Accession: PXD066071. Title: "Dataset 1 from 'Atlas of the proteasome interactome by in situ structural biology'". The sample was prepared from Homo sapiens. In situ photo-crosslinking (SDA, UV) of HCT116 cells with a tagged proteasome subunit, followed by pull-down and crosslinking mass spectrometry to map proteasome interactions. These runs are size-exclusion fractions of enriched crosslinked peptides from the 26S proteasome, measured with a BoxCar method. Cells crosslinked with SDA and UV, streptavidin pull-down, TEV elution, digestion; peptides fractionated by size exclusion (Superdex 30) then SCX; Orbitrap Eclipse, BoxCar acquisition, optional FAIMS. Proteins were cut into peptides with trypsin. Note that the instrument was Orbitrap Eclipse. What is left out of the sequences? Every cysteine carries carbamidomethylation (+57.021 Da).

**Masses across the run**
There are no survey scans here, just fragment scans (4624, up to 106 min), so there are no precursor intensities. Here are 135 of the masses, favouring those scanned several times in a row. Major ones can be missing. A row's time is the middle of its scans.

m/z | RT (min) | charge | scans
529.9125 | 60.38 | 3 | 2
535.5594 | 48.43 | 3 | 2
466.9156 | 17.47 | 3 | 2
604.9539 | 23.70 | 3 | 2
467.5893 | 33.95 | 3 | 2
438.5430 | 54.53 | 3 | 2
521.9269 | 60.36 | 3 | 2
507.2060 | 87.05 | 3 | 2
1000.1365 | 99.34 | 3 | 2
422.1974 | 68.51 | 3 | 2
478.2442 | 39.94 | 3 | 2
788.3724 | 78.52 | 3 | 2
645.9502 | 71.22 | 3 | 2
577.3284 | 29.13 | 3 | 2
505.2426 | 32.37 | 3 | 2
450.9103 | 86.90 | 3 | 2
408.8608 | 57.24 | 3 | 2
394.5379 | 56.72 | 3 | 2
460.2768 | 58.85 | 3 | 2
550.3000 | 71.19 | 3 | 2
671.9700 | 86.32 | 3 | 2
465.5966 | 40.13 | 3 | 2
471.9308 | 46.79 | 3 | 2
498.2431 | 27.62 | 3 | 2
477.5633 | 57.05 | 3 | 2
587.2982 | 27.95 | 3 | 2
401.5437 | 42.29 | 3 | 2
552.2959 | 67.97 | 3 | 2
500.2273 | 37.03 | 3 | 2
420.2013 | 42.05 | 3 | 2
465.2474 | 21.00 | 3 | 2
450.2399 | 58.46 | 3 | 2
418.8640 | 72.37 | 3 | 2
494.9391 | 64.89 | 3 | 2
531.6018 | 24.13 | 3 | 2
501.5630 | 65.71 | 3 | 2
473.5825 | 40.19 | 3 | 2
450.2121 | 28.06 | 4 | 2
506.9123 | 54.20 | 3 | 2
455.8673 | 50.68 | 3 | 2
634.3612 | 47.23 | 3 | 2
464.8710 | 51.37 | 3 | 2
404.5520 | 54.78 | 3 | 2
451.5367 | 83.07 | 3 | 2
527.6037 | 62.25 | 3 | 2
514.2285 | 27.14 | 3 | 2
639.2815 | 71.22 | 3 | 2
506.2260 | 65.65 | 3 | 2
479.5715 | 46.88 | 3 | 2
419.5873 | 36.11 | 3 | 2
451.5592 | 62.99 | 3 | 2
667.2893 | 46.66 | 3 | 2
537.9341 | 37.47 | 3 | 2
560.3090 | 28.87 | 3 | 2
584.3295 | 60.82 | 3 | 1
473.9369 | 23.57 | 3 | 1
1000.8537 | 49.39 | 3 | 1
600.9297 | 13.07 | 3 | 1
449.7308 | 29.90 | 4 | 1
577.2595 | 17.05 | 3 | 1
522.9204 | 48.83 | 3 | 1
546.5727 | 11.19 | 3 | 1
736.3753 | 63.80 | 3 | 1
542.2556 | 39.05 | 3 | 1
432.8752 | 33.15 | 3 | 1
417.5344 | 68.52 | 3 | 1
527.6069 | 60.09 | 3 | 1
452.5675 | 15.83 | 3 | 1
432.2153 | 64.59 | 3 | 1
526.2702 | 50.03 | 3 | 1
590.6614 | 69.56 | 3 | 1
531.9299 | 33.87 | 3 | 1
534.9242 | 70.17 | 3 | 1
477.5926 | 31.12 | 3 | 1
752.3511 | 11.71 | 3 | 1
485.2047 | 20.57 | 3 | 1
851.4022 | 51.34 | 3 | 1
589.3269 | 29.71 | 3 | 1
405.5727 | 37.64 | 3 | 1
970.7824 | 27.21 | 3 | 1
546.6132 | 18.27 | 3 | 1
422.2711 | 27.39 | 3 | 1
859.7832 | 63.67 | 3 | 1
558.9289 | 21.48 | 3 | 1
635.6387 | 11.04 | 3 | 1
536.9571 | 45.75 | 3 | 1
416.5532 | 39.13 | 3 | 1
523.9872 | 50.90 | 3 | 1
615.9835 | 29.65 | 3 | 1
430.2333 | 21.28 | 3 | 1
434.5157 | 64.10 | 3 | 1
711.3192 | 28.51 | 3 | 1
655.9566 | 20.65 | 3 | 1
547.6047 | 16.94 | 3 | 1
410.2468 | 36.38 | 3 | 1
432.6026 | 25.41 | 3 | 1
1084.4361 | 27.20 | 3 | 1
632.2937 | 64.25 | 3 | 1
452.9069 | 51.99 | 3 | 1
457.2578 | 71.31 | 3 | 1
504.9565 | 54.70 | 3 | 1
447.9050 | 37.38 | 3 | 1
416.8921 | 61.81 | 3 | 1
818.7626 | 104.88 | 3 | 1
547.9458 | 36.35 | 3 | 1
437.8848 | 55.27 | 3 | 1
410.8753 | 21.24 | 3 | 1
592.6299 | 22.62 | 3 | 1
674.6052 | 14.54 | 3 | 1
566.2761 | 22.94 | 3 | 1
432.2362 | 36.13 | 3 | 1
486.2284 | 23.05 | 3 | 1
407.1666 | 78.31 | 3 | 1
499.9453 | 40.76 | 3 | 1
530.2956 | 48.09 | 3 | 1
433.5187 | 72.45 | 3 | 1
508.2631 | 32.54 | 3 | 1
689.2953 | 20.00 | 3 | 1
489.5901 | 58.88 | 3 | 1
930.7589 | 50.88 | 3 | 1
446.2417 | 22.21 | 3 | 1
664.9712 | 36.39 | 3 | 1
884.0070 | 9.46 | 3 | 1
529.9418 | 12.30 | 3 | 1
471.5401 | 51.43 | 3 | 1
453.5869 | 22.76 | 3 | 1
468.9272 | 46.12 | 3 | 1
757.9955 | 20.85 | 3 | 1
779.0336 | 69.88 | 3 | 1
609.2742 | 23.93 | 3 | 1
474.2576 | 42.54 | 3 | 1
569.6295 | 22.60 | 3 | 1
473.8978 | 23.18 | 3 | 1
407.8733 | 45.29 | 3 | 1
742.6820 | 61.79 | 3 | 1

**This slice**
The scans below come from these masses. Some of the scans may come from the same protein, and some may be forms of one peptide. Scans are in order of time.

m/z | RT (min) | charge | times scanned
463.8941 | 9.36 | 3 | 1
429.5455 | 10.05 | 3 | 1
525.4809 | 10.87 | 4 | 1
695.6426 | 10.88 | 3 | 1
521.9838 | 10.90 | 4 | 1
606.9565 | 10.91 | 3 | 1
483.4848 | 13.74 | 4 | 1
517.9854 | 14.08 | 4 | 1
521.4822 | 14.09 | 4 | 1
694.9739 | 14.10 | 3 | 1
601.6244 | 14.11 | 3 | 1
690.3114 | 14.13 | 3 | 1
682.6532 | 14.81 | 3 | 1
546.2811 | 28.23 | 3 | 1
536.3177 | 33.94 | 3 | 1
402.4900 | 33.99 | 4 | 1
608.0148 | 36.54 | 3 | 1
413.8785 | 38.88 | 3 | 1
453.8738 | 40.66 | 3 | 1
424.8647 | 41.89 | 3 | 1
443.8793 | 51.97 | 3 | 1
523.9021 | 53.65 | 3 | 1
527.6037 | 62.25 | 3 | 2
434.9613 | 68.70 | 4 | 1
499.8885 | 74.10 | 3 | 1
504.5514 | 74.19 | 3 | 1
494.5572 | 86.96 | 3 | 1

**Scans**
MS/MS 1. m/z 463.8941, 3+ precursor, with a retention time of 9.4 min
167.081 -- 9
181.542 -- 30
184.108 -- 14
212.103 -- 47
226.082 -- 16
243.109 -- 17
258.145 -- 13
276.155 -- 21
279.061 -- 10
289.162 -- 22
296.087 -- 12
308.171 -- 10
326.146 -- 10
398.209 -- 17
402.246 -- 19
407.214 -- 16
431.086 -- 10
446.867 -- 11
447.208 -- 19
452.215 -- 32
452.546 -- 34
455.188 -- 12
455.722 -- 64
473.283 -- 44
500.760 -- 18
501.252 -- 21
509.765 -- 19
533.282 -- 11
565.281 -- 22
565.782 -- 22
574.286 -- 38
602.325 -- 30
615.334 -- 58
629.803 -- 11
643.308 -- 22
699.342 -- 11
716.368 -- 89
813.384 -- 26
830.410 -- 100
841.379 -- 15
Labelled peaks: {"y2": 276.155, "y5": 615.334, "y5^2": 308.171, "y8^2": 509.765, "y9^2": 574.286, "b2": 243.109, "y2-H2O": 258.145, "y4-NH3": 501.252, "y8-H2O^2": 500.760, "y9-H2O^2": 565.281, "y10-NH3^2": 629.803, "b2-NH3": 226.082, "y9-H2O^2+i": 565.782}
Proposed peptide: NQEQM(ox)KPLEEK
Estimated probability: 90%
Alternatives: nothing close
Source protein: 26S proteasome regulatory subunit 4 (PSMC1, P62191)

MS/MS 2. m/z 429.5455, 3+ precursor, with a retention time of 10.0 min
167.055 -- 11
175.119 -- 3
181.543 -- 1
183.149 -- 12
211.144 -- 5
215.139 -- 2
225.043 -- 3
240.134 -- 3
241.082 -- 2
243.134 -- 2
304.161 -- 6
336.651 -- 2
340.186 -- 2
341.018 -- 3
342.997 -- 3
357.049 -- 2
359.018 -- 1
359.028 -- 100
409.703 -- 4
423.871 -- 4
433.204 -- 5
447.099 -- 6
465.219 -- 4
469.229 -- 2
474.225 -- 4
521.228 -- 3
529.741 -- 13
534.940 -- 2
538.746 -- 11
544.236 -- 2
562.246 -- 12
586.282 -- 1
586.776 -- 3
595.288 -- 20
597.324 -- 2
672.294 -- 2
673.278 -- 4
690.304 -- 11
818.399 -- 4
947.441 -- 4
Labelled peaks: {"y1": 175.119, "y2": 304.161, "y3": 433.204, "y4": 562.246, "y5": 690.304, "y6": 818.399, "y6^2": 409.703, "y7": 947.441, "y7^2": 474.225, "y8^2": 538.746, "y9^2": 595.288, "b2": 211.144, "b3": 340.186, "b4": 469.229, "b5": 597.324, "y4-H2O": 544.236, "y5-H2O": 672.294, "y5-NH3": 673.278, "y5-H2O^2": 336.651, "y7-H2O^2": 465.219, "y8-H2O^2": 529.741, "y9-H2O^2": 586.282, "y9-NH3^2": 586.776, "a2": 183.149, "precursor-NH3^3": 423.871, "internal-LE-CO": 215.139, "internal-LE": 243.134}
Proposed peptide: PLEEKQEEER
Estimated probability: 99%
Alternatives: nothing close
Source protein: 26S proteasome regulatory subunit 4 (PSMC1, P62191)

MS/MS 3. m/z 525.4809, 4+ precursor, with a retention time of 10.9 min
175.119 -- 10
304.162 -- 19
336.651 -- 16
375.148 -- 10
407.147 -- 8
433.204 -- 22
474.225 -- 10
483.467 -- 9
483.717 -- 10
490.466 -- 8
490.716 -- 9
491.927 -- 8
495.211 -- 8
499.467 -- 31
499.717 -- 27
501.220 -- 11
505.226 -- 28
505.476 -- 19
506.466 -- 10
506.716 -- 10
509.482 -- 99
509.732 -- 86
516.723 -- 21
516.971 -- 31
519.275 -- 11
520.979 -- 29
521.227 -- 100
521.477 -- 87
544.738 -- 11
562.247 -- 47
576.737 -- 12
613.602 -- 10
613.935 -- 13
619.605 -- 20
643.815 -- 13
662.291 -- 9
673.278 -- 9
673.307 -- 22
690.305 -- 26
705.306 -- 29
Relative to scan 2, the neutral mass is about 812.28 Da heavier. Shared peaks include scan 2's y1, y2, y3, y4, y5 and y7^2.
Labelled peaks: {"y1": 175.119, "y2": 304.162, "y3": 433.204, "y4": 562.247, "y5": 690.305, "y7^2": 474.225, "y10^2": 643.815, "y14^3": 619.605, "y15^3": 662.291, "b6^2": 407.147, "b9^2": 576.737, "b11^2": 705.306, "y5-NH3": 673.278, "y5-H2O^2": 336.651, "precursor-CH4SO^4": 509.482, "precursor-H2O^4": 520.979, "precursor-NH3^4": 521.227, "precursor-CH4SO^4+i": 509.732, "precursor-NH3^4+i": 521.477}
Proposed peptide: NQEQM(ox)KPLEEKQEEER and a calcium ion in place of two protons (+37.947 Da), position not fixed by the fragments
Estimated probability: 90%
Alternatives: nothing close
Source protein: 26S proteasome regulatory subunit 4 (PSMC1, P62191)

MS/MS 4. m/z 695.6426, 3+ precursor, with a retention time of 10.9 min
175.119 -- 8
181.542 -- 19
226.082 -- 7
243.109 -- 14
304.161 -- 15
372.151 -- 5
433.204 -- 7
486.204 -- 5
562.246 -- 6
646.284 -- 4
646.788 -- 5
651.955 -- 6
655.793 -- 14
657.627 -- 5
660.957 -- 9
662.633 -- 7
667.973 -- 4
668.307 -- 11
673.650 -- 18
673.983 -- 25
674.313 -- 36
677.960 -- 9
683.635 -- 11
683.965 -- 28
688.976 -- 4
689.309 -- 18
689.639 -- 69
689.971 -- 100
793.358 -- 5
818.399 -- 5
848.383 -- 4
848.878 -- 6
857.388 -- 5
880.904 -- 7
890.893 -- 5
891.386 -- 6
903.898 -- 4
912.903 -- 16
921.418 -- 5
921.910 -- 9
Compared with scan 3, this peptide measures about 13.99 Da lighter. Shared peaks include scan 3's y1, y2, y3 and y4. Moved by the same mass, divided by the ion's charge: scan 3's y15^3 to 657.627.
Labelled peaks: {"y1": 175.119, "y2": 304.161, "y3": 433.204, "y4": 562.246, "y6": 818.399, "y7^2": 486.204, "y10^2": 655.793, "y12^2": 793.358, "y13^2": 857.388, "y14^2": 921.910, "y15^3": 657.627, "b2": 243.109, "b3": 372.151, "b14^2": 891.386, "y10-H2O^2": 646.788, "y13-H2O^2": 848.383, "y13-NH3^2": 848.878, "y14-H2O^2": 912.903, "b2-NH3": 226.082, "b11-H2O^2": 689.309, "precursor-CH4SO^3": 674.313, "precursor-H2O^3": 689.639, "precursor-NH3^3": 689.971}
Proposed peptide: NQEQM(ox)KPLEEKQEEER with an aluminium ion in place of three protons (+23.958 Da); the site is not settled
Estimated probability: 90%
Alternatives: nothing close
Source protein: 26S proteasome regulatory subunit 4 (PSMC1, P62191)

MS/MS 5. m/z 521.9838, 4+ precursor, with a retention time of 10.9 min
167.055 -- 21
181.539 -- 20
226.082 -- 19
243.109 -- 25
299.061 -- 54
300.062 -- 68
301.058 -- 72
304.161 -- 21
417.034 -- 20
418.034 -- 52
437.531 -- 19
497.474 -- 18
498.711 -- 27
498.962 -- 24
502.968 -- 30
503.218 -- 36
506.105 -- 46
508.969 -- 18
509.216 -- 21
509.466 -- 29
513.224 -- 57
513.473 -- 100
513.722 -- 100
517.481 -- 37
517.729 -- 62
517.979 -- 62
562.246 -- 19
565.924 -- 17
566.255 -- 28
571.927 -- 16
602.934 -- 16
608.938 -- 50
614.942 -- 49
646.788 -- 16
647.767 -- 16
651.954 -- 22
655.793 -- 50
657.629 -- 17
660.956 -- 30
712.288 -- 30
Labelled peaks: {"y2": 304.161, "y4": 562.246, "y10^2": 655.793, "y10^3": 437.531, "y13^3": 571.927, "y14^3": 614.942, "y15^3": 657.629, "b2": 243.109, "y10-H2O^2": 646.788, "b2-NH3": 226.082, "precursor-H2O^4": 517.481, "precursor-NH3^4": 517.729, "precursor-NH3^4+i": 517.979}
Proposed peptide: NQEQM(ox)KPLEEKQEEER with an aluminium ion in place of three protons (+23.958 Da) (unlocalised)
Estimated probability: 40%
Alternatives: something else, 60%
Source protein: 26S proteasome regulatory subunit 4 (PSMC1, P62191), if the peptide is right

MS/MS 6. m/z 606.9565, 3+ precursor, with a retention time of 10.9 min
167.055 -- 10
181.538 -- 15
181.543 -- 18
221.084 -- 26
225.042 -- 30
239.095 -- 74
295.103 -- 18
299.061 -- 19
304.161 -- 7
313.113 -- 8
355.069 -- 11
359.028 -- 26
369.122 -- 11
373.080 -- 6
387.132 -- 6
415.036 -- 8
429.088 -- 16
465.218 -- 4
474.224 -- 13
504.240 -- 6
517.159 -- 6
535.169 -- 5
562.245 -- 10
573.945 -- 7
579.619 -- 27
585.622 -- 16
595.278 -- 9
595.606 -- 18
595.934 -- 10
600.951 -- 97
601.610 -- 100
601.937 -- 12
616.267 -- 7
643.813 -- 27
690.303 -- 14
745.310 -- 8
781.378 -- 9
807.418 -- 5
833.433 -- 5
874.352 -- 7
Relative to scan 3, this peptide measures about 280.05 Da lighter. Recurring here: that scan's y2, y4, y5, y7^2 and y10^2.
Labelled peaks: {"y2": 304.161, "y4": 562.245, "y5": 690.303, "y7^2": 474.224, "y10^2": 643.813, "y12^2": 781.378, "y7-H2O^2": 465.218, "b3-H2O": 387.132, "precursor-CH4SO^3": 585.622, "precursor-H2O^3": 600.951}
Proposed peptide: EQM(ox)KPLEEKQEEER
Estimated probability: 99%
Alternatives: nothing close
Source protein: 26S proteasome regulatory subunit 4 (PSMC1, P62191)

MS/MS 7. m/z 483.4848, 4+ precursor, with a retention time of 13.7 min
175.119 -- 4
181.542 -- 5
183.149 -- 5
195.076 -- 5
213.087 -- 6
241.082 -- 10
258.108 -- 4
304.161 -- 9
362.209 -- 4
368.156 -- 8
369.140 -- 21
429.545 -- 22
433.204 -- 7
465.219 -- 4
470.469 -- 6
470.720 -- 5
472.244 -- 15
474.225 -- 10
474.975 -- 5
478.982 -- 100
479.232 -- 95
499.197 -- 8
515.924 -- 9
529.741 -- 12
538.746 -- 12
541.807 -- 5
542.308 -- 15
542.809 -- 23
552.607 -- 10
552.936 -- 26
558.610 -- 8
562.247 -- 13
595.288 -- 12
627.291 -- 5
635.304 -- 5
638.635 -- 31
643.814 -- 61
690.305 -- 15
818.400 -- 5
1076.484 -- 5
Compared with scan 2, this peptide measures about 644.30 Da heavier. The peaks in common include that scan's y2, y3, y4, y5, y6, y7^2, y8^2 and y9^2.
Labelled peaks: {"y1": 175.119, "y2": 304.161, "y3": 433.204, "y4": 562.247, "y5": 690.305, "y6": 818.400, "y7^2": 474.225, "y8": 1076.484, "y8^2": 538.746, "y9^2": 595.288, "y10^2": 643.814, "y10^3": 429.545, "y11^3": 472.244, "y12^3": 515.924, "y13^3": 558.610, "b2": 258.108, "y7-H2O^2": 465.219, "y8-H2O^2": 529.741, "y10-NH3^2": 635.304, "b2-NH3": 241.082, "b3-H2O": 368.156, "b3-NH3": 369.140, "b4-H2O": 499.197, "b5-H2O": 627.291, "precursor-H2O^4": 478.982, "precursor-NH3^4": 479.232}
Proposed peptide: QEQMKPLEEKQEEER
Estimated probability: 99%
Alternatives: nothing close
Source protein: 26S proteasome regulatory subunit 4 (PSMC1, P62191)

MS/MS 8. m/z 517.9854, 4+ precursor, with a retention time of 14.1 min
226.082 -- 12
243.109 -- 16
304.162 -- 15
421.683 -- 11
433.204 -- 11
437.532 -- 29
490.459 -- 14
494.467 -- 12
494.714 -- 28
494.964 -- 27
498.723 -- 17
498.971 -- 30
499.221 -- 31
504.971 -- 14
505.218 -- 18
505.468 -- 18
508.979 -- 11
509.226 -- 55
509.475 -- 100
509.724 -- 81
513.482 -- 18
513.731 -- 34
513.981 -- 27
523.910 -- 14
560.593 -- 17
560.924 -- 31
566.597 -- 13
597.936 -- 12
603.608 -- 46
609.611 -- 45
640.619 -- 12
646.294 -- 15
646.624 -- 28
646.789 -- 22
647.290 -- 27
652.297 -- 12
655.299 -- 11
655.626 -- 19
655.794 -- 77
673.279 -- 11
Against scan 4, the neutral mass is about 15.99 Da lighter. Recurring here: that scan's b2, y2, y3 and y10^2. Shifted by that mass, divided by the ion's charge: that scan's y15^3 to 652.297.
Labelled peaks: {"y2": 304.162, "y3": 433.204, "y6^2": 421.683, "y10^2": 655.794, "y10^3": 437.532, "y12^3": 523.910, "y13^3": 566.597, "y14^3": 609.611, "y15^3": 652.297, "b2": 243.109, "y10-H2O^2": 646.789, "b2-NH3": 226.082, "precursor-H2O^4": 513.482, "precursor-NH3^4": 513.731, "precursor-NH3^4+i": 513.981, "y10-H2O^2+i": 647.290}
Proposed peptide: NQEQMKPLEEKQEEER + an aluminium ion in place of three protons (+23.958 Da) (site open)
Estimated probability: 90%
Alternatives: nothing close
Source protein: 26S proteasome regulatory subunit 4 (PSMC1, P62191)

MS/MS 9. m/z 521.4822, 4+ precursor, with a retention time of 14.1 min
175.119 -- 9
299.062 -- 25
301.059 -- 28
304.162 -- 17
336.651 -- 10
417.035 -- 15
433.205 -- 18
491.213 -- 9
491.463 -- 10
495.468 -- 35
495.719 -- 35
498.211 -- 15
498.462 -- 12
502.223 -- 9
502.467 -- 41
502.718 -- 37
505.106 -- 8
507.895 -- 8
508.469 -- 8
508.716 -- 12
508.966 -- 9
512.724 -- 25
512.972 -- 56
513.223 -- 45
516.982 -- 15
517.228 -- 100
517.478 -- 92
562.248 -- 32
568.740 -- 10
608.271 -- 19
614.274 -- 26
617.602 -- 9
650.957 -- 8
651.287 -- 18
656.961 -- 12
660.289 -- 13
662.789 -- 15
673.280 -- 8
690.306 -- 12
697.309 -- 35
Relative to scan 3, this peptide measures about 15.99 Da lighter. Shared peaks include that scan's y1, y2, y3, y4 and y5. Moved by the same mass, divided by the ion's charge: that scan's b9^2 to 568.740, b11^2 to 697.309, y14^3 to 614.274, y15^3 to 656.961.
Labelled peaks: {"y1": 175.119, "y2": 304.162, "y3": 433.205, "y4": 562.248, "y5": 690.306, "y10^2": 662.789, "y14^3": 614.274, "y15^3": 656.961, "b9^2": 568.740, "b11^2": 697.309, "b12^3": 507.895, "y5-NH3": 673.280, "y5-H2O^2": 336.651, "precursor-H2O^4": 516.982, "precursor-NH3^4": 517.228, "precursor-NH3^4+i": 517.478}
Proposed peptide: NQEQMKPLEEKQEEER, carrying a calcium ion in place of two protons (+37.947 Da) at an undetermined site
Estimated probability: 90%
Alternatives: nothing close
Source protein: 26S proteasome regulatory subunit 4 (PSMC1, P62191)

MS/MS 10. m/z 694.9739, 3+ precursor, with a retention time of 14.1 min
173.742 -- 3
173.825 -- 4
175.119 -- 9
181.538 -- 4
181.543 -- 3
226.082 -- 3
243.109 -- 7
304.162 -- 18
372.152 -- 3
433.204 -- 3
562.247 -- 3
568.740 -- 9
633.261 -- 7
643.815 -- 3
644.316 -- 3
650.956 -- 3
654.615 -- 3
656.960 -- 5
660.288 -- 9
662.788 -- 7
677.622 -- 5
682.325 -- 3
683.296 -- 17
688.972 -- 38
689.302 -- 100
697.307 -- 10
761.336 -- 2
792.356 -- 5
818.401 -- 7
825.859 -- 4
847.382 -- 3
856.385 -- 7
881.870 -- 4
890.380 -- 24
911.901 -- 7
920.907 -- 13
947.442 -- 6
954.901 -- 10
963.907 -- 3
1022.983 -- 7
The same neutral mass as scan 9, in a different charge state and at about the same time. Shared peaks include that scan's b9^2, b11^2, y1, y2, y3, y4, y10^2 and y15^3.
Labelled peaks: {"y1": 175.119, "y2": 304.162, "y3": 433.204, "y4": 562.247, "y6": 818.401, "y7": 947.442, "y10^2": 662.788, "y12^2": 792.356, "y14^2": 920.907, "y15^3": 656.960, "b2": 243.109, "b3": 372.152, "b9^2": 568.740, "b10^2": 633.261, "b11^2": 697.307, "b12^2": 761.336, "b13^2": 825.859, "b14^2": 890.380, "b15^2": 954.901, "y13-H2O^2": 847.382, "y14-H2O^2": 911.901, "b2-NH3": 226.082, "b14-NH3^2": 881.870, "precursor-H2O^3": 688.972, "precursor-NH3^3": 689.302}
Proposed peptide: NQEQMKPLEEKQEEER, carrying a calcium ion in place of two protons (+37.947 Da) at an undetermined site
Estimated probability: 90%
Alternatives: nothing close
Source protein: 26S proteasome regulatory subunit 4 (PSMC1, P62191)

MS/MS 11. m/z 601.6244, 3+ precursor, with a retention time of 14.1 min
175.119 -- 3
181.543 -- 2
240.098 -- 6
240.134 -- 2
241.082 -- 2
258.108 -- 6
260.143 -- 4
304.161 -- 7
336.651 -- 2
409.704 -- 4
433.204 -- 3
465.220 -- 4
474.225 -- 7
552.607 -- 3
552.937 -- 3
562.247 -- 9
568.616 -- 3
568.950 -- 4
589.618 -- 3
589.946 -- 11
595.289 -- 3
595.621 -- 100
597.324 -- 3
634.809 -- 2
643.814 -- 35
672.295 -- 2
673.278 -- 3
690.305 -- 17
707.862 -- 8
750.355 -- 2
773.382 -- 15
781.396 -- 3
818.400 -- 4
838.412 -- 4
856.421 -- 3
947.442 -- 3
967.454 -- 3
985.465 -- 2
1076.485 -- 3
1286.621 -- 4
Compared with scan 6, this peptide measures about 16.00 Da lighter. The peaks in common include that scan's y2, y4, y5, y7^2 and y10^2. Moved by the same mass, divided by the ion's charge: scan 6's y12^2 to 773.382.
Labelled peaks: {"y1": 175.119, "y2": 304.161, "y3": 433.204, "y4": 562.247, "y5": 690.305, "y6": 818.400, "y6^2": 409.704, "y7": 947.442, "y7^2": 474.225, "y8": 1076.485, "y9^2": 595.289, "y10": 1286.621, "y10^2": 643.814, "y11^2": 707.862, "y12^2": 773.382, "b2": 258.108, "b7": 856.421, "b8": 985.465, "b12^2": 750.355, "y5-H2O": 672.295, "y5-NH3": 673.278, "y5-H2O^2": 336.651, "y7-H2O^2": 465.220, "y10-H2O^2": 634.809, "b2-H2O": 240.098, "b2-NH3": 241.082, "b7-H2O": 838.412, "b8-H2O": 967.454, "precursor-H2O^3": 595.621, "internal-MK": 260.143, "internal-PLEEK": 597.324}
Proposed peptide: EQMKPLEEKQEEER
Estimated probability: 99%
Alternatives: nothing close
Source protein: 26S proteasome regulatory subunit 4 (PSMC1, P62191)

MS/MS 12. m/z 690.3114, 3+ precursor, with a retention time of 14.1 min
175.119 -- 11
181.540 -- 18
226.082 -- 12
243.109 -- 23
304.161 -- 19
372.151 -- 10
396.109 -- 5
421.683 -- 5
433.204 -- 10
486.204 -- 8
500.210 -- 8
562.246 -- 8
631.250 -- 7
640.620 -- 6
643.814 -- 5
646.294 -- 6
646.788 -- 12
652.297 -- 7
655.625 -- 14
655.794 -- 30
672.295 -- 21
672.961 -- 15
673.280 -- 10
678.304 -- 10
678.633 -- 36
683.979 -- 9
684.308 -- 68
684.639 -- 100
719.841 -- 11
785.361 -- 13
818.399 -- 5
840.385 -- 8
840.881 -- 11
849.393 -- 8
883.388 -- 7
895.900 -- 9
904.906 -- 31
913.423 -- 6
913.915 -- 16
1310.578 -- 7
Same neutral mass as scan 8, at another charge and at about the same time. Shared peaks include that scan's b2, y2, y3, y6^2, y10^2 and y15^3.
Labelled peaks: {"y1": 175.119, "y2": 304.161, "y3": 433.204, "y6^2": 421.683, "y7^2": 486.204, "y10": 1310.578, "y10^2": 655.794, "y11^2": 719.841, "y12^2": 785.361, "y13^2": 849.393, "y14^2": 913.915, "y15^3": 652.297, "b2": 243.109, "b3": 372.151, "b4": 500.210, "b5": 631.250, "b14^2": 883.388, "y10-H2O^2": 646.788, "y13-H2O^2": 840.385, "y13-NH3^2": 840.881, "y14-H2O^2": 904.906, "b2-NH3": 226.082, "precursor-H2O^3": 684.308, "precursor-NH3^3": 684.639}
Proposed peptide: NQEQMKPLEEKQEEER + an aluminium ion in place of three protons (+23.958 Da) (site open)
Estimated probability: 90%
Alternatives: nothing close
Source protein: 26S proteasome regulatory subunit 4 (PSMC1, P62191)

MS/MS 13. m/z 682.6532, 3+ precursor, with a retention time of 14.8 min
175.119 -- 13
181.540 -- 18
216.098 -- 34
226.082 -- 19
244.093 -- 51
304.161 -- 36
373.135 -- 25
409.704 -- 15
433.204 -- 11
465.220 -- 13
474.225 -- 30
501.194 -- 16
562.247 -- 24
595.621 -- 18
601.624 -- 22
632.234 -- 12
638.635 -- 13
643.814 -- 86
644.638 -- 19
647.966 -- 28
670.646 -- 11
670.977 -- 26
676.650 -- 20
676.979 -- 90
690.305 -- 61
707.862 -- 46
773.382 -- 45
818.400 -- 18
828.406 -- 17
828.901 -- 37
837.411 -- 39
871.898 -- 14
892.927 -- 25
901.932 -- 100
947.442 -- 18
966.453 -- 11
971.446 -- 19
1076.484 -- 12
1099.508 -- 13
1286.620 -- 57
Against scan 12, the neutral mass is about 22.97 Da lighter. Recurring here: scan 12's y1, y2 and y3. Moved by the same mass, divided by the ion's charge: scan 12's b14^2 to 871.898, y15^3 to 644.638.
Labelled peaks: {"y1": 175.119, "y2": 304.161, "y3": 433.204, "y4": 562.247, "y5": 690.305, "y6": 818.400, "y6^2": 409.704, "y7": 947.442, "y7^2": 474.225, "y8": 1076.484, "y10": 1286.620, "y10^2": 643.814, "y11^2": 707.862, "y12^2": 773.382, "y13^2": 837.411, "y14^2": 901.932, "y14^3": 601.624, "y15^2": 966.453, "y15^3": 644.638, "b2": 244.093, "b3": 373.135, "b4": 501.194, "b5": 632.234, "b9": 1099.508, "b14^2": 871.898, "y7-H2O^2": 465.220, "y13-H2O^2": 828.406, "y13-NH3^2": 828.901, "y14-H2O^2": 892.927, "b2-H2O": 226.082, "a2": 216.098, "precursor-H2O^3": 676.650, "precursor-NH3^3": 676.979}
Proposed peptide: NQ(deam)EQMKPLEEKQEEER
Estimated probability: 60%
Alternatives: N(deam)QEQMKPLEEKQEEER, 35%
Source protein: 26S proteasome regulatory subunit 4 (PSMC1, P62191)

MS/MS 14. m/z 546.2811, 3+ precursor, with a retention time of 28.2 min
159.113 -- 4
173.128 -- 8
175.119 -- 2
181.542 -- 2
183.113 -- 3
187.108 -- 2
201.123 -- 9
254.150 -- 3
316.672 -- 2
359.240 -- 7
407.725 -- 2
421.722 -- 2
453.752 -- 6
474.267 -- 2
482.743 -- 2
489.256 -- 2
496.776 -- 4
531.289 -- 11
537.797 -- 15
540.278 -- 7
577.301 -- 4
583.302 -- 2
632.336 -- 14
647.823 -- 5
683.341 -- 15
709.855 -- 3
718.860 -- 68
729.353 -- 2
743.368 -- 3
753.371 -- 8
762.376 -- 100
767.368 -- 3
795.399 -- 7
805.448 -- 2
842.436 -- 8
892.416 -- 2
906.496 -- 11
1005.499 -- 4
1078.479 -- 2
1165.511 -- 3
Labelled peaks: {"y1": 175.119, "y3": 359.240, "y4": 474.267, "y5": 531.289, "y6": 632.336, "y6^2": 316.672, "y7": 795.399, "y10^2": 583.302, "y11^2": 647.823, "y12^2": 683.341, "y13^2": 718.860, "y14^2": 762.376, "b2": 201.123, "b7": 743.368, "b8": 842.436, "b8^2": 421.722, "b9": 1005.499, "y13-H2O^2": 709.855, "y14-H2O^2": 753.371, "b2-H2O": 183.113, "b3-H2O": 254.150, "a2": 173.128, "precursor-H2O^3": 540.278}
Proposed peptide: ISAAERDVYTGDALR
Estimated probability: 99%
Alternatives: nothing close
Source protein: Proteasome subunit beta type-1 (PSMB1, P20618)

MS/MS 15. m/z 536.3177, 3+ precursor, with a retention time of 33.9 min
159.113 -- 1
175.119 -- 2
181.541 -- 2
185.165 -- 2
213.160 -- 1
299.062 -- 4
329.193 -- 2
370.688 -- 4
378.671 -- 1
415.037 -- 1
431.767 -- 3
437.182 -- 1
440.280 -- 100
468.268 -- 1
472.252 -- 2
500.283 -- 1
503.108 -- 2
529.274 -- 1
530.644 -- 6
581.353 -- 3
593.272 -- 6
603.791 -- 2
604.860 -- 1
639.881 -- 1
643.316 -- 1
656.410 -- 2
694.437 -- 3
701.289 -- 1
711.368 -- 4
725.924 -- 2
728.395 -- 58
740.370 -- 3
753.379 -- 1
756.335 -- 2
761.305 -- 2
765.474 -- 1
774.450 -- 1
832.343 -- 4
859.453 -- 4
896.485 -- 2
Labelled peaks: {"y1": 175.119, "y3": 329.193, "y8^2": 440.280, "y11^2": 604.860, "y13^2": 725.924, "b4": 500.283, "b6": 728.395, "b8": 896.485, "b11^2": 639.881, "y4-NH3": 468.268, "y5-NH3": 581.353, "y6-NH3": 694.437, "y7-NH3": 765.474, "y8-NH3^2": 431.767, "b6-NH3": 711.368, "precursor-NH3^3": 530.644}
Proposed peptide: RIETLDPALIRPGR
Estimated probability: 99%
Alternatives: nothing close
Source protein: 26S proteasome regulatory subunit 4 (PSMC1, P62191)

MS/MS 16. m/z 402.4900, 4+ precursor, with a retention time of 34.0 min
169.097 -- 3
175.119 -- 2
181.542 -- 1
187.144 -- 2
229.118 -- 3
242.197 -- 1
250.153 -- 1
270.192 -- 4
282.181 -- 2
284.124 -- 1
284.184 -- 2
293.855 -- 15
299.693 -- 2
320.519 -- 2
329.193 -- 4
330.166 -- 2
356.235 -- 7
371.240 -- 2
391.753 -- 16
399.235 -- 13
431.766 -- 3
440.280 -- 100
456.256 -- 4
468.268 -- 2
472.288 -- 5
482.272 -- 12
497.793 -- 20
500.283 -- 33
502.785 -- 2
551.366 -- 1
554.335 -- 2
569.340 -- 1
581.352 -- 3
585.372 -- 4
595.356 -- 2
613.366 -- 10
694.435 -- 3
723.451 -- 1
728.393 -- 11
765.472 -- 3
The same neutral mass as scan 15, in a different charge state and at about the same time. Recurring here: that scan's b4, b6, y1, y3 and y8^2.
Labelled peaks: {"y1": 175.119, "y3": 329.193, "y5^2": 299.693, "y6^2": 356.235, "y7^2": 391.753, "y8^2": 440.280, "y8^3": 293.855, "y9^2": 497.793, "y10^2": 554.335, "b2": 270.192, "b3": 399.235, "b4": 500.283, "b5": 613.366, "b6": 728.393, "y4-NH3": 468.268, "y5-NH3": 581.352, "y6-NH3": 694.435, "y7-NH3": 765.472, "y8-NH3^2": 431.766, "b4-H2O": 482.272, "b5-H2O": 595.356, "a2": 242.197, "a3": 371.240, "a4": 472.288, "a5": 585.372, "internal-PA": 169.097, "internal-LD": 229.118, "internal-PAL": 282.181, "internal-DPA": 284.124, "internal-TLD": 330.166, "internal-PALIR": 551.366}
Proposed peptide: RIETLDPALIRPGR
Estimated probability: 99%
Alternatives: nothing close
Source protein: 26S proteasome regulatory subunit 4 (PSMC1, P62191)

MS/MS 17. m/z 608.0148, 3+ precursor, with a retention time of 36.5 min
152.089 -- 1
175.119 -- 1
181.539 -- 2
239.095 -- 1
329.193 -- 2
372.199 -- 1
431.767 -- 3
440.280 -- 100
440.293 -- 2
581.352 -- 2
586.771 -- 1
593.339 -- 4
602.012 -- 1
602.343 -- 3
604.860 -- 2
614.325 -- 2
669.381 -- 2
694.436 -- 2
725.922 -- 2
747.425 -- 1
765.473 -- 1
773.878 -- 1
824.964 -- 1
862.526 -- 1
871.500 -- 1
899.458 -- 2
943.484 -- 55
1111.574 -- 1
Against scan 15, the neutral mass is about 215.09 Da heavier. Recurring here: scan 15's y1, y3, y8^2, y11^2 and y13^2. Moved by the same mass, divided by the ion's charge: scan 15's b6 to 943.484 (b8 here), b8 to 1111.574 (b10 here), b11^2 to 747.425 (b13^2 here).
Labelled peaks: {"y1": 175.119, "y3": 329.193, "y8^2": 440.280, "y11^2": 604.860, "y13^2": 725.922, "b3": 372.199, "b5": 614.325, "b8": 943.484, "b10": 1111.574, "b12^2": 669.381, "b13^2": 747.425, "y5-NH3": 581.352, "y6-NH3": 694.436, "y7-NH3": 765.473, "y8-NH3": 862.526, "y8-NH3^2": 431.767, "precursor-H2O^3": 602.012, "precursor-NH3^3": 602.343}
Proposed peptide: TNRIETLDPALIRPGR
Estimated probability: 90%
Alternatives: nothing close
Source protein: 26S proteasome regulatory subunit 4 (PSMC1, P62191)

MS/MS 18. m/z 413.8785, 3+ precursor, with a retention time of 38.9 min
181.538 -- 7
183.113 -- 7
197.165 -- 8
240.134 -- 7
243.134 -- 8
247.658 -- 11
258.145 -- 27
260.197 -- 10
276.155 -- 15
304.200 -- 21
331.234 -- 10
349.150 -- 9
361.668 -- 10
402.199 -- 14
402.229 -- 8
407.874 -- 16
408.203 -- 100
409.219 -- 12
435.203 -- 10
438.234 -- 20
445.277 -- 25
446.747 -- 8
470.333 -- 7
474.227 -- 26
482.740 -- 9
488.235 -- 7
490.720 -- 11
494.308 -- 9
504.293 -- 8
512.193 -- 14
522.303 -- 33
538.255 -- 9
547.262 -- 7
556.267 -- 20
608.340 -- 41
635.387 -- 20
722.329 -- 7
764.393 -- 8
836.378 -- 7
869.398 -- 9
Labelled peaks: {"y2": 276.155, "y4": 512.193, "y6": 722.329, "y6^2": 361.668, "y7": 869.398, "y7^2": 435.203, "y9^2": 556.267, "b8^2": 482.740, "b9^2": 547.262, "y2-H2O": 258.145, "y8-H2O^2": 490.720, "b8-NH3^2": 474.227, "b9-H2O^2": 538.255, "precursor-H2O^3": 407.874, "precursor-NH3^3": 408.203, "internal-IE": 243.134}
Proposed peptide: KIEFPLPDEK with an aluminium ion in place of three protons (+23.958 Da); the site is not settled
Estimated probability: 90%
Alternatives: nothing close
Source protein: 26S proteasome regulatory subunit 4 (PSMC1, P62191)

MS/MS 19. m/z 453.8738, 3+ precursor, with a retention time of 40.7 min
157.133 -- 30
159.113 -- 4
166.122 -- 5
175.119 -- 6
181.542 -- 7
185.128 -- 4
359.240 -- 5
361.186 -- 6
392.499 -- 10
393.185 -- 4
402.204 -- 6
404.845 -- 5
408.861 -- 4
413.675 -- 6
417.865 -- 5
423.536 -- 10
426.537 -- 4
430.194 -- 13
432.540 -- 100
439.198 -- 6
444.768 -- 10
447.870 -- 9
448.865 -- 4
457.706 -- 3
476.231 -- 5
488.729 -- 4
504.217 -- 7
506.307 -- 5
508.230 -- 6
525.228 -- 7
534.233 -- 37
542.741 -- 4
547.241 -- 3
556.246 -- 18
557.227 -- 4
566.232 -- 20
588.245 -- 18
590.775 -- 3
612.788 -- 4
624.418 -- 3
Labelled peaks: {"y1": 175.119, "y3": 359.240, "y8^2": 457.706, "y9^2": 508.230, "y10^2": 588.245, "y10^3": 392.499, "y11^3": 430.194, "b2": 185.128, "y9-CH4SO^2": 476.231, "y10-CH4SO^2": 556.246, "a2": 157.133, "precursor-CH4SO^3": 432.540, "precursor-H2O^3": 447.870}
Proposed peptide: AICTEAGLM(ox)ALR plus a calcium ion in place of two protons (+37.947 Da), site not determined
Estimated probability: 40%
Alternatives: something else, 60%
Source protein: 26S proteasome regulatory subunit 4 (PSMC1, P62191), if the peptide is right

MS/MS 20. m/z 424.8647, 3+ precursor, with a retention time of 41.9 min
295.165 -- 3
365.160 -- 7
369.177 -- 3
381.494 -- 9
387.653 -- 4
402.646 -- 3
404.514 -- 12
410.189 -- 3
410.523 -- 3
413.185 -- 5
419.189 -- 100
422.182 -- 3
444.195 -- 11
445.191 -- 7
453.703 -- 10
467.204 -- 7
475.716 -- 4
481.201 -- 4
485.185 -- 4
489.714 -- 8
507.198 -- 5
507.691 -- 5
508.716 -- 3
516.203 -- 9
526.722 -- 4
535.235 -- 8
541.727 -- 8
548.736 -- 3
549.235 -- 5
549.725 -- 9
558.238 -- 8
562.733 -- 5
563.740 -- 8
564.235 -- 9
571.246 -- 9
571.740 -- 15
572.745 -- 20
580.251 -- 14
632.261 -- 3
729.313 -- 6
Labelled peaks: {"y2": 295.165, "y5": 632.261, "y6": 729.313, "b9^2": 489.714, "b10^2": 571.246, "b3-NH3": 369.177, "b9-NH3^2": 481.201, "b10-NH3^2": 562.733, "precursor-NH3^3": 419.189}
Proposed peptide: KQEGTPEGLYL with a calcium ion in place of two protons (+37.947 Da) (unlocalised)
Estimated probability: 40%
Alternatives: something else, 60%
Source protein: 26S proteasome regulatory subunit 4 (PSMC1, P62191), if the peptide is right

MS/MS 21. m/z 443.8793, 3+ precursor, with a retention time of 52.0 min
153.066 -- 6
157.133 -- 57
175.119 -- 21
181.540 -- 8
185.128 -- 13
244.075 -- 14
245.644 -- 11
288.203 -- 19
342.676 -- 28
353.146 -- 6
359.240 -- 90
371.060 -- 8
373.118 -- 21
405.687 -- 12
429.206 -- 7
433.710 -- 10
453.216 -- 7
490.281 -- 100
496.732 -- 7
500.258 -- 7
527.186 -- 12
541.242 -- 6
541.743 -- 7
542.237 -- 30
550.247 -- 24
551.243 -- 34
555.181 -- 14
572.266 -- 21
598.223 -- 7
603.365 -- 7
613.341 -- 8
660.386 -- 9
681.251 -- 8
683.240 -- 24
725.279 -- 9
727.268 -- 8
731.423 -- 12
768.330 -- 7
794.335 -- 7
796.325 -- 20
Labelled peaks: {"y1": 175.119, "y2": 288.203, "y3": 359.240, "y4": 490.281, "y4^2": 245.644, "y5": 603.365, "y6": 660.386, "y7": 731.423, "b2": 185.128, "b7": 727.268, "y8-H2O^2": 433.710, "a2": 157.133}
Proposed peptide: AICTEAGLMALR, carrying an aluminium ion in place of three protons (+23.958 Da) at an undetermined site
Estimated probability: 90%
Alternatives: nothing close
Source protein: 26S proteasome regulatory subunit 4 (PSMC1, P62191)

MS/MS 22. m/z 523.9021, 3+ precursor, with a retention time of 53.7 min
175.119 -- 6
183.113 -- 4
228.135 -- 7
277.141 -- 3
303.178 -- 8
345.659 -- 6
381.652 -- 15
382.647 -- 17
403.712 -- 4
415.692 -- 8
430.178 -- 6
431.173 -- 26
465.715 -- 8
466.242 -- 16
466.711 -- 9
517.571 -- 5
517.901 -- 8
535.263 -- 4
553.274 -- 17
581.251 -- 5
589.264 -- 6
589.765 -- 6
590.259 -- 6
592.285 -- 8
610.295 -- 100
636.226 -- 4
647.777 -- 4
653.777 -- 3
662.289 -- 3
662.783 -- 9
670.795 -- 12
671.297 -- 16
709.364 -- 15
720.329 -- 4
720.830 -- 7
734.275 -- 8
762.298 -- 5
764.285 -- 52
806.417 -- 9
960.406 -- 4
Labelled peaks: {"y1": 175.119, "y2": 303.178, "y3": 466.242, "y4": 553.274, "y4^2": 277.141, "y5": 610.295, "y6": 709.364, "y7": 806.417, "y7^2": 403.712, "y10^2": 590.259, "b3": 228.135, "b7": 764.285, "b9": 960.406, "y4-H2O": 535.263, "y5-H2O": 592.285, "y10-H2O^2": 581.251, "y11-H2O^2": 662.783, "precursor-H2O^3": 517.901}
Proposed peptide: GAVYSFDPVGSYQR with an aluminium ion in place of three protons (+23.958 Da); the site is not settled
Estimated probability: 90%
Alternatives: nothing close
Source protein: Proteasome subunit beta type-1 (PSMB1, P20618)

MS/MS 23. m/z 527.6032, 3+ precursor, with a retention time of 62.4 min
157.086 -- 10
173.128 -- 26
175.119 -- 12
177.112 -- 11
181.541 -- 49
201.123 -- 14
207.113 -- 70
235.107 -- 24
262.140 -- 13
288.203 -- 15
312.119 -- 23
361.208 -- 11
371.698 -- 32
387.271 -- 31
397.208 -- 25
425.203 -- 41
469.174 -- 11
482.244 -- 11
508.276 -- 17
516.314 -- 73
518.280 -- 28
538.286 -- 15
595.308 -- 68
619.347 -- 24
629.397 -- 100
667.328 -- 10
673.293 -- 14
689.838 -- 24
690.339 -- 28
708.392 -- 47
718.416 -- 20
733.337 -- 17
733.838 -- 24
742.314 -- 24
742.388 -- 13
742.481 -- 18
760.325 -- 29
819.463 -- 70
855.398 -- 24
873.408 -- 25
Labelled peaks: {"y2": 262.140, "y3": 361.208, "y4": 508.276, "y5": 595.308, "y6": 708.392, "b6": 673.293, "b7": 760.325, "b8": 873.408, "b7-H2O": 742.314, "b8-H2O": 855.398}
Proposed peptide: GSEHYVSILSFVDK
Estimated probability: 99%
Alternatives: nothing close
Source protein: 26S proteasome regulatory subunit 4 (PSMC1, P62191)

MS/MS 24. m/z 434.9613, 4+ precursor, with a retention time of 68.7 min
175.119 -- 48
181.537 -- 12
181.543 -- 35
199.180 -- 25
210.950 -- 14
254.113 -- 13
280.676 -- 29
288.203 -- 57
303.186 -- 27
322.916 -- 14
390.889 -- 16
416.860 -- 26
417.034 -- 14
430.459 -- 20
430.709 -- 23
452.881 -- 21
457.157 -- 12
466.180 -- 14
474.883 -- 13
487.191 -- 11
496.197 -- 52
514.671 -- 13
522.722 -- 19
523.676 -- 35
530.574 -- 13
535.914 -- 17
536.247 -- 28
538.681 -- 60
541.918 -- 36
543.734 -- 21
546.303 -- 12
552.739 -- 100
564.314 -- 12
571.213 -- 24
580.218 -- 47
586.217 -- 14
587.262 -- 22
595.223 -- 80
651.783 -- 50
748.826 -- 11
Labelled peaks: {"y1": 175.119, "y2": 288.203, "y4": 564.314, "y7^2": 496.197, "y8^2": 552.739, "y12^3": 541.918, "b9^2": 587.262, "b10^2": 651.783, "y4-H2O": 546.303, "y7-H2O^2": 487.191, "y8-H2O^2": 543.734, "precursor-H2O^4": 430.459, "precursor-NH3^4": 430.709}
Proposed peptide: IKDYLLMEEEFIR + a calcium ion in place of two protons (+37.947 Da) (site open)
Estimated probability: 90%
Alternatives: nothing close
Source protein: 26S proteasome regulatory subunit 4 (PSMC1, P62191)

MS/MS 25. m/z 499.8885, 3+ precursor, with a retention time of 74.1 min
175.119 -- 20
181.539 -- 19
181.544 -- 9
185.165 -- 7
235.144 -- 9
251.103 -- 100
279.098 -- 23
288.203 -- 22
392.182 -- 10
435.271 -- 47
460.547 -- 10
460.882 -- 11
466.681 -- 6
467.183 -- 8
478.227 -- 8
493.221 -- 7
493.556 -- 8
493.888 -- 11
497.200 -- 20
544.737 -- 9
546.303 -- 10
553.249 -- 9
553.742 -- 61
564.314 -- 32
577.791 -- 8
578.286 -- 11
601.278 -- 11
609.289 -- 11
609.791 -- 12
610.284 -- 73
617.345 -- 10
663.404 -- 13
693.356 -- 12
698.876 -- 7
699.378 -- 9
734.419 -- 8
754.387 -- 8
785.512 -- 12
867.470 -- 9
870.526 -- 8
Against scan 24, the neutral mass is about 239.17 Da lighter. Recurring here: that scan's y1, y2 and y4.
Labelled peaks: {"y1": 175.119, "y2": 288.203, "y3": 435.271, "y4": 564.314, "y5": 693.356, "y7^2": 497.200, "y8^2": 553.742, "y9^2": 610.284, "b2": 279.098, "b3": 392.182, "y4-H2O": 546.303, "y8-H2O^2": 544.737, "y9-CH4SO^2": 578.286, "y9-H2O^2": 601.278, "a2": 251.103, "precursor-H2O^3": 493.888}
Proposed peptide: DYLLM(ox)EEEFIR with an aluminium ion in place of three protons (+23.958 Da); the site is not settled
Estimated probability: 90%
Alternatives: nothing close
Source protein: 26S proteasome regulatory subunit 4 (PSMC1, P62191)

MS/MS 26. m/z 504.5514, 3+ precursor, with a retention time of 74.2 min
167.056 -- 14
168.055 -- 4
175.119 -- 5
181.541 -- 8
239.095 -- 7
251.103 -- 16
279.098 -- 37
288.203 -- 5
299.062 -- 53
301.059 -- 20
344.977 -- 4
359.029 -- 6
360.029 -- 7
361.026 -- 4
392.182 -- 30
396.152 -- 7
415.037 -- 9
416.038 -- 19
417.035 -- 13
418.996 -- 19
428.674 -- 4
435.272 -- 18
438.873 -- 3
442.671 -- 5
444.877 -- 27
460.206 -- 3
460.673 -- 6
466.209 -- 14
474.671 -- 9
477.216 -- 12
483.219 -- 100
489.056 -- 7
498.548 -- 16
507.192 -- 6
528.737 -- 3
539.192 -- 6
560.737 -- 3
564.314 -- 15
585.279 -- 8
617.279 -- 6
Against scan 25, this peptide measures about 13.99 Da heavier. Shared peaks include scan 25's b2, b3, y1, y2, y3 and y4. Moved by the same mass, divided by the ion's charge: that scan's y8^2 to 560.737, y9^2 to 617.279.
Labelled peaks: {"y1": 175.119, "y2": 288.203, "y3": 435.272, "y4": 564.314, "y8^2": 560.737, "y9^2": 617.279, "y10^3": 466.209, "b2": 279.098, "b3": 392.182, "y8-CH4SO^2": 528.737, "y9-CH4SO^2": 585.279, "a2": 251.103, "precursor-CH4SO^3": 483.219, "precursor-H2O^3": 498.548}
Proposed peptide: DYLLM(ox)EEEFIR with a calcium ion in place of two protons (+37.947 Da) (unlocalised)
Estimated probability: 90%
Alternatives: nothing close
Source protein: 26S proteasome regulatory subunit 4 (PSMC1, P62191)

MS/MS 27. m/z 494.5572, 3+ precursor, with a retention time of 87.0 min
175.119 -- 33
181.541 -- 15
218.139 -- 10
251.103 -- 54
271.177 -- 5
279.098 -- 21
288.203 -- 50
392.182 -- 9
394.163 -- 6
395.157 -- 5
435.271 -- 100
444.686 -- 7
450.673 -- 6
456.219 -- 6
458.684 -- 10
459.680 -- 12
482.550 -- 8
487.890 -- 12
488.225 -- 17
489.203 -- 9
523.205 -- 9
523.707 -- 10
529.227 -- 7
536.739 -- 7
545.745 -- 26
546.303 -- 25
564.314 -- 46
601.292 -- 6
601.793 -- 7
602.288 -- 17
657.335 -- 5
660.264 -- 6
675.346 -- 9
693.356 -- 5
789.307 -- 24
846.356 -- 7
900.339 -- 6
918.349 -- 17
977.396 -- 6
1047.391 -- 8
Compared with scan 25, the neutral mass is about 15.99 Da lighter. Recurring here: that scan's b2, b3, y1, y2, y3, y4 and y5. Moved by the same mass, divided by the ion's charge: that scan's y7^2 to 489.203, y8^2 to 545.745, y9^2 to 602.288.
Labelled peaks: {"y1": 175.119, "y2": 288.203, "y3": 435.271, "y3^2": 218.139, "y4": 564.314, "y5": 693.356, "y6": 846.356, "y7": 977.396, "y7^2": 489.203, "y8^2": 545.745, "y9^2": 602.288, "b2": 279.098, "b3": 392.182, "b6": 789.307, "b7": 918.349, "b8": 1047.391, "y2-NH3": 271.177, "y4-H2O": 546.303, "y5-H2O": 675.346, "y8-H2O^2": 536.739, "b7-H2O": 900.339, "a2": 251.103}
Proposed peptide: DYLLMEEEFIR + an aluminium ion in place of three protons (+23.958 Da) (site open)
Estimated probability: 90%
Alternatives: nothing close
Source protein: 26S proteasome regulatory subunit 4 (PSMC1, P62191)

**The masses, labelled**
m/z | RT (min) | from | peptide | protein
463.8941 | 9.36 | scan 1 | NQEQM(ox)KPLEEK | PSMC1
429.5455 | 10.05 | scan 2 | PLEEKQEEER | PSMC1
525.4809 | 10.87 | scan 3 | NQEQM(ox)KPLEEKQEEER + a calcium ion in place of two protons (+37.947 Da) (site open) | PSMC1
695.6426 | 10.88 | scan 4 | NQEQM(ox)KPLEEKQEEER, carrying an aluminium ion in place of three protons (+23.958 Da) at an undetermined site | PSMC1
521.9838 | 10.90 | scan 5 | NQEQM(ox)KPLEEKQEEER, carrying an aluminium ion in place of three protons (+23.958 Da) at an undetermined site (only a guess) | PSMC1, if the peptide is right
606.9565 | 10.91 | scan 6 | EQM(ox)KPLEEKQEEER | PSMC1
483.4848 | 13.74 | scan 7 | QEQMKPLEEKQEEER | PSMC1
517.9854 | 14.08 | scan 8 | NQEQMKPLEEKQEEER with an aluminium ion in place of three protons (+23.958 Da); the site is not settled | PSMC1
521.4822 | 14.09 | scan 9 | NQEQMKPLEEKQEEER, carrying a calcium ion in place of two protons (+37.947 Da) at an undetermined site | PSMC1
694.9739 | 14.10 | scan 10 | NQEQMKPLEEKQEEER with a calcium ion in place of two protons (+37.947 Da) (unlocalised) | PSMC1
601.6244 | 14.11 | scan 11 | EQMKPLEEKQEEER | PSMC1
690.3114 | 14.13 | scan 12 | NQEQMKPLEEKQEEER with an aluminium ion in place of three protons (+23.958 Da) (unlocalised) | PSMC1
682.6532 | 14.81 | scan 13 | NQ(deam)EQMKPLEEKQEEER (site uncertain) | PSMC1
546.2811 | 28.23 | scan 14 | ISAAERDVYTGDALR | PSMB1
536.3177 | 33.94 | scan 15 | RIETLDPALIRPGR | PSMC1
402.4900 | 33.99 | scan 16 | RIETLDPALIRPGR | PSMC1
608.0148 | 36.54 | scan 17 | TNRIETLDPALIRPGR | PSMC1
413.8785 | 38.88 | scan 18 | KIEFPLPDEK + an aluminium ion in place of three protons (+23.958 Da) (site open) | PSMC1
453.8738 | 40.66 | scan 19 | AICTEAGLM(ox)ALR and a calcium ion in place of two protons (+37.947 Da), position not fixed by the fragments (only a guess) | PSMC1, if the peptide is right
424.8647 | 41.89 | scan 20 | KQEGTPEGLYL + a calcium ion in place of two protons (+37.947 Da) (site open) (only a guess) | PSMC1, if the peptide is right
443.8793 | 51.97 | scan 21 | AICTEAGLMALR and an aluminium ion in place of three protons (+23.958 Da), position not fixed by the fragments | PSMC1
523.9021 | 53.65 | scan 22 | GAVYSFDPVGSYQR and an aluminium ion in place of three protons (+23.958 Da), position not fixed by the fragments | PSMB1
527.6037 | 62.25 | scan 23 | GSEHYVSILSFVDK | PSMC1
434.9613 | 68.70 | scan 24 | IKDYLLMEEEFIR plus a calcium ion in place of two protons (+37.947 Da), site not determined | PSMC1
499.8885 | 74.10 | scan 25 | DYLLM(ox)EEEFIR, carrying an aluminium ion in place of three protons (+23.958 Da) at an undetermined site | PSMC1
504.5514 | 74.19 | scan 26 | DYLLM(ox)EEEFIR and a calcium ion in place of two protons (+37.947 Da), position not fixed by the fragments | PSMC1
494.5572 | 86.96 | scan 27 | DYLLMEEEFIR + an aluminium ion in place of three protons (+23.958 Da) (site open) | PSMC1

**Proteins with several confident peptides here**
- Scans 1, 2, 3, 4, 6, 7, 8, 9, 10, 11, 12, 13, 15, 16, 17, 18, 21, 23, 24, 25, 26 and 27: 12 peptides of 26S proteasome regulatory subunit 4 (PSMC1, P62191). These scans cover residues 68-96, 128-141, 331-346, 350-359 and 397-408 of its 440 residues. Scans 5, 19 and 20 may belong here too.
- Scans 14 and 22: 2 peptides of Proteasome subunit beta type-1 (PSMB1, P20618). These scans cover residues 147-160 and 208-222 of its 241 residues.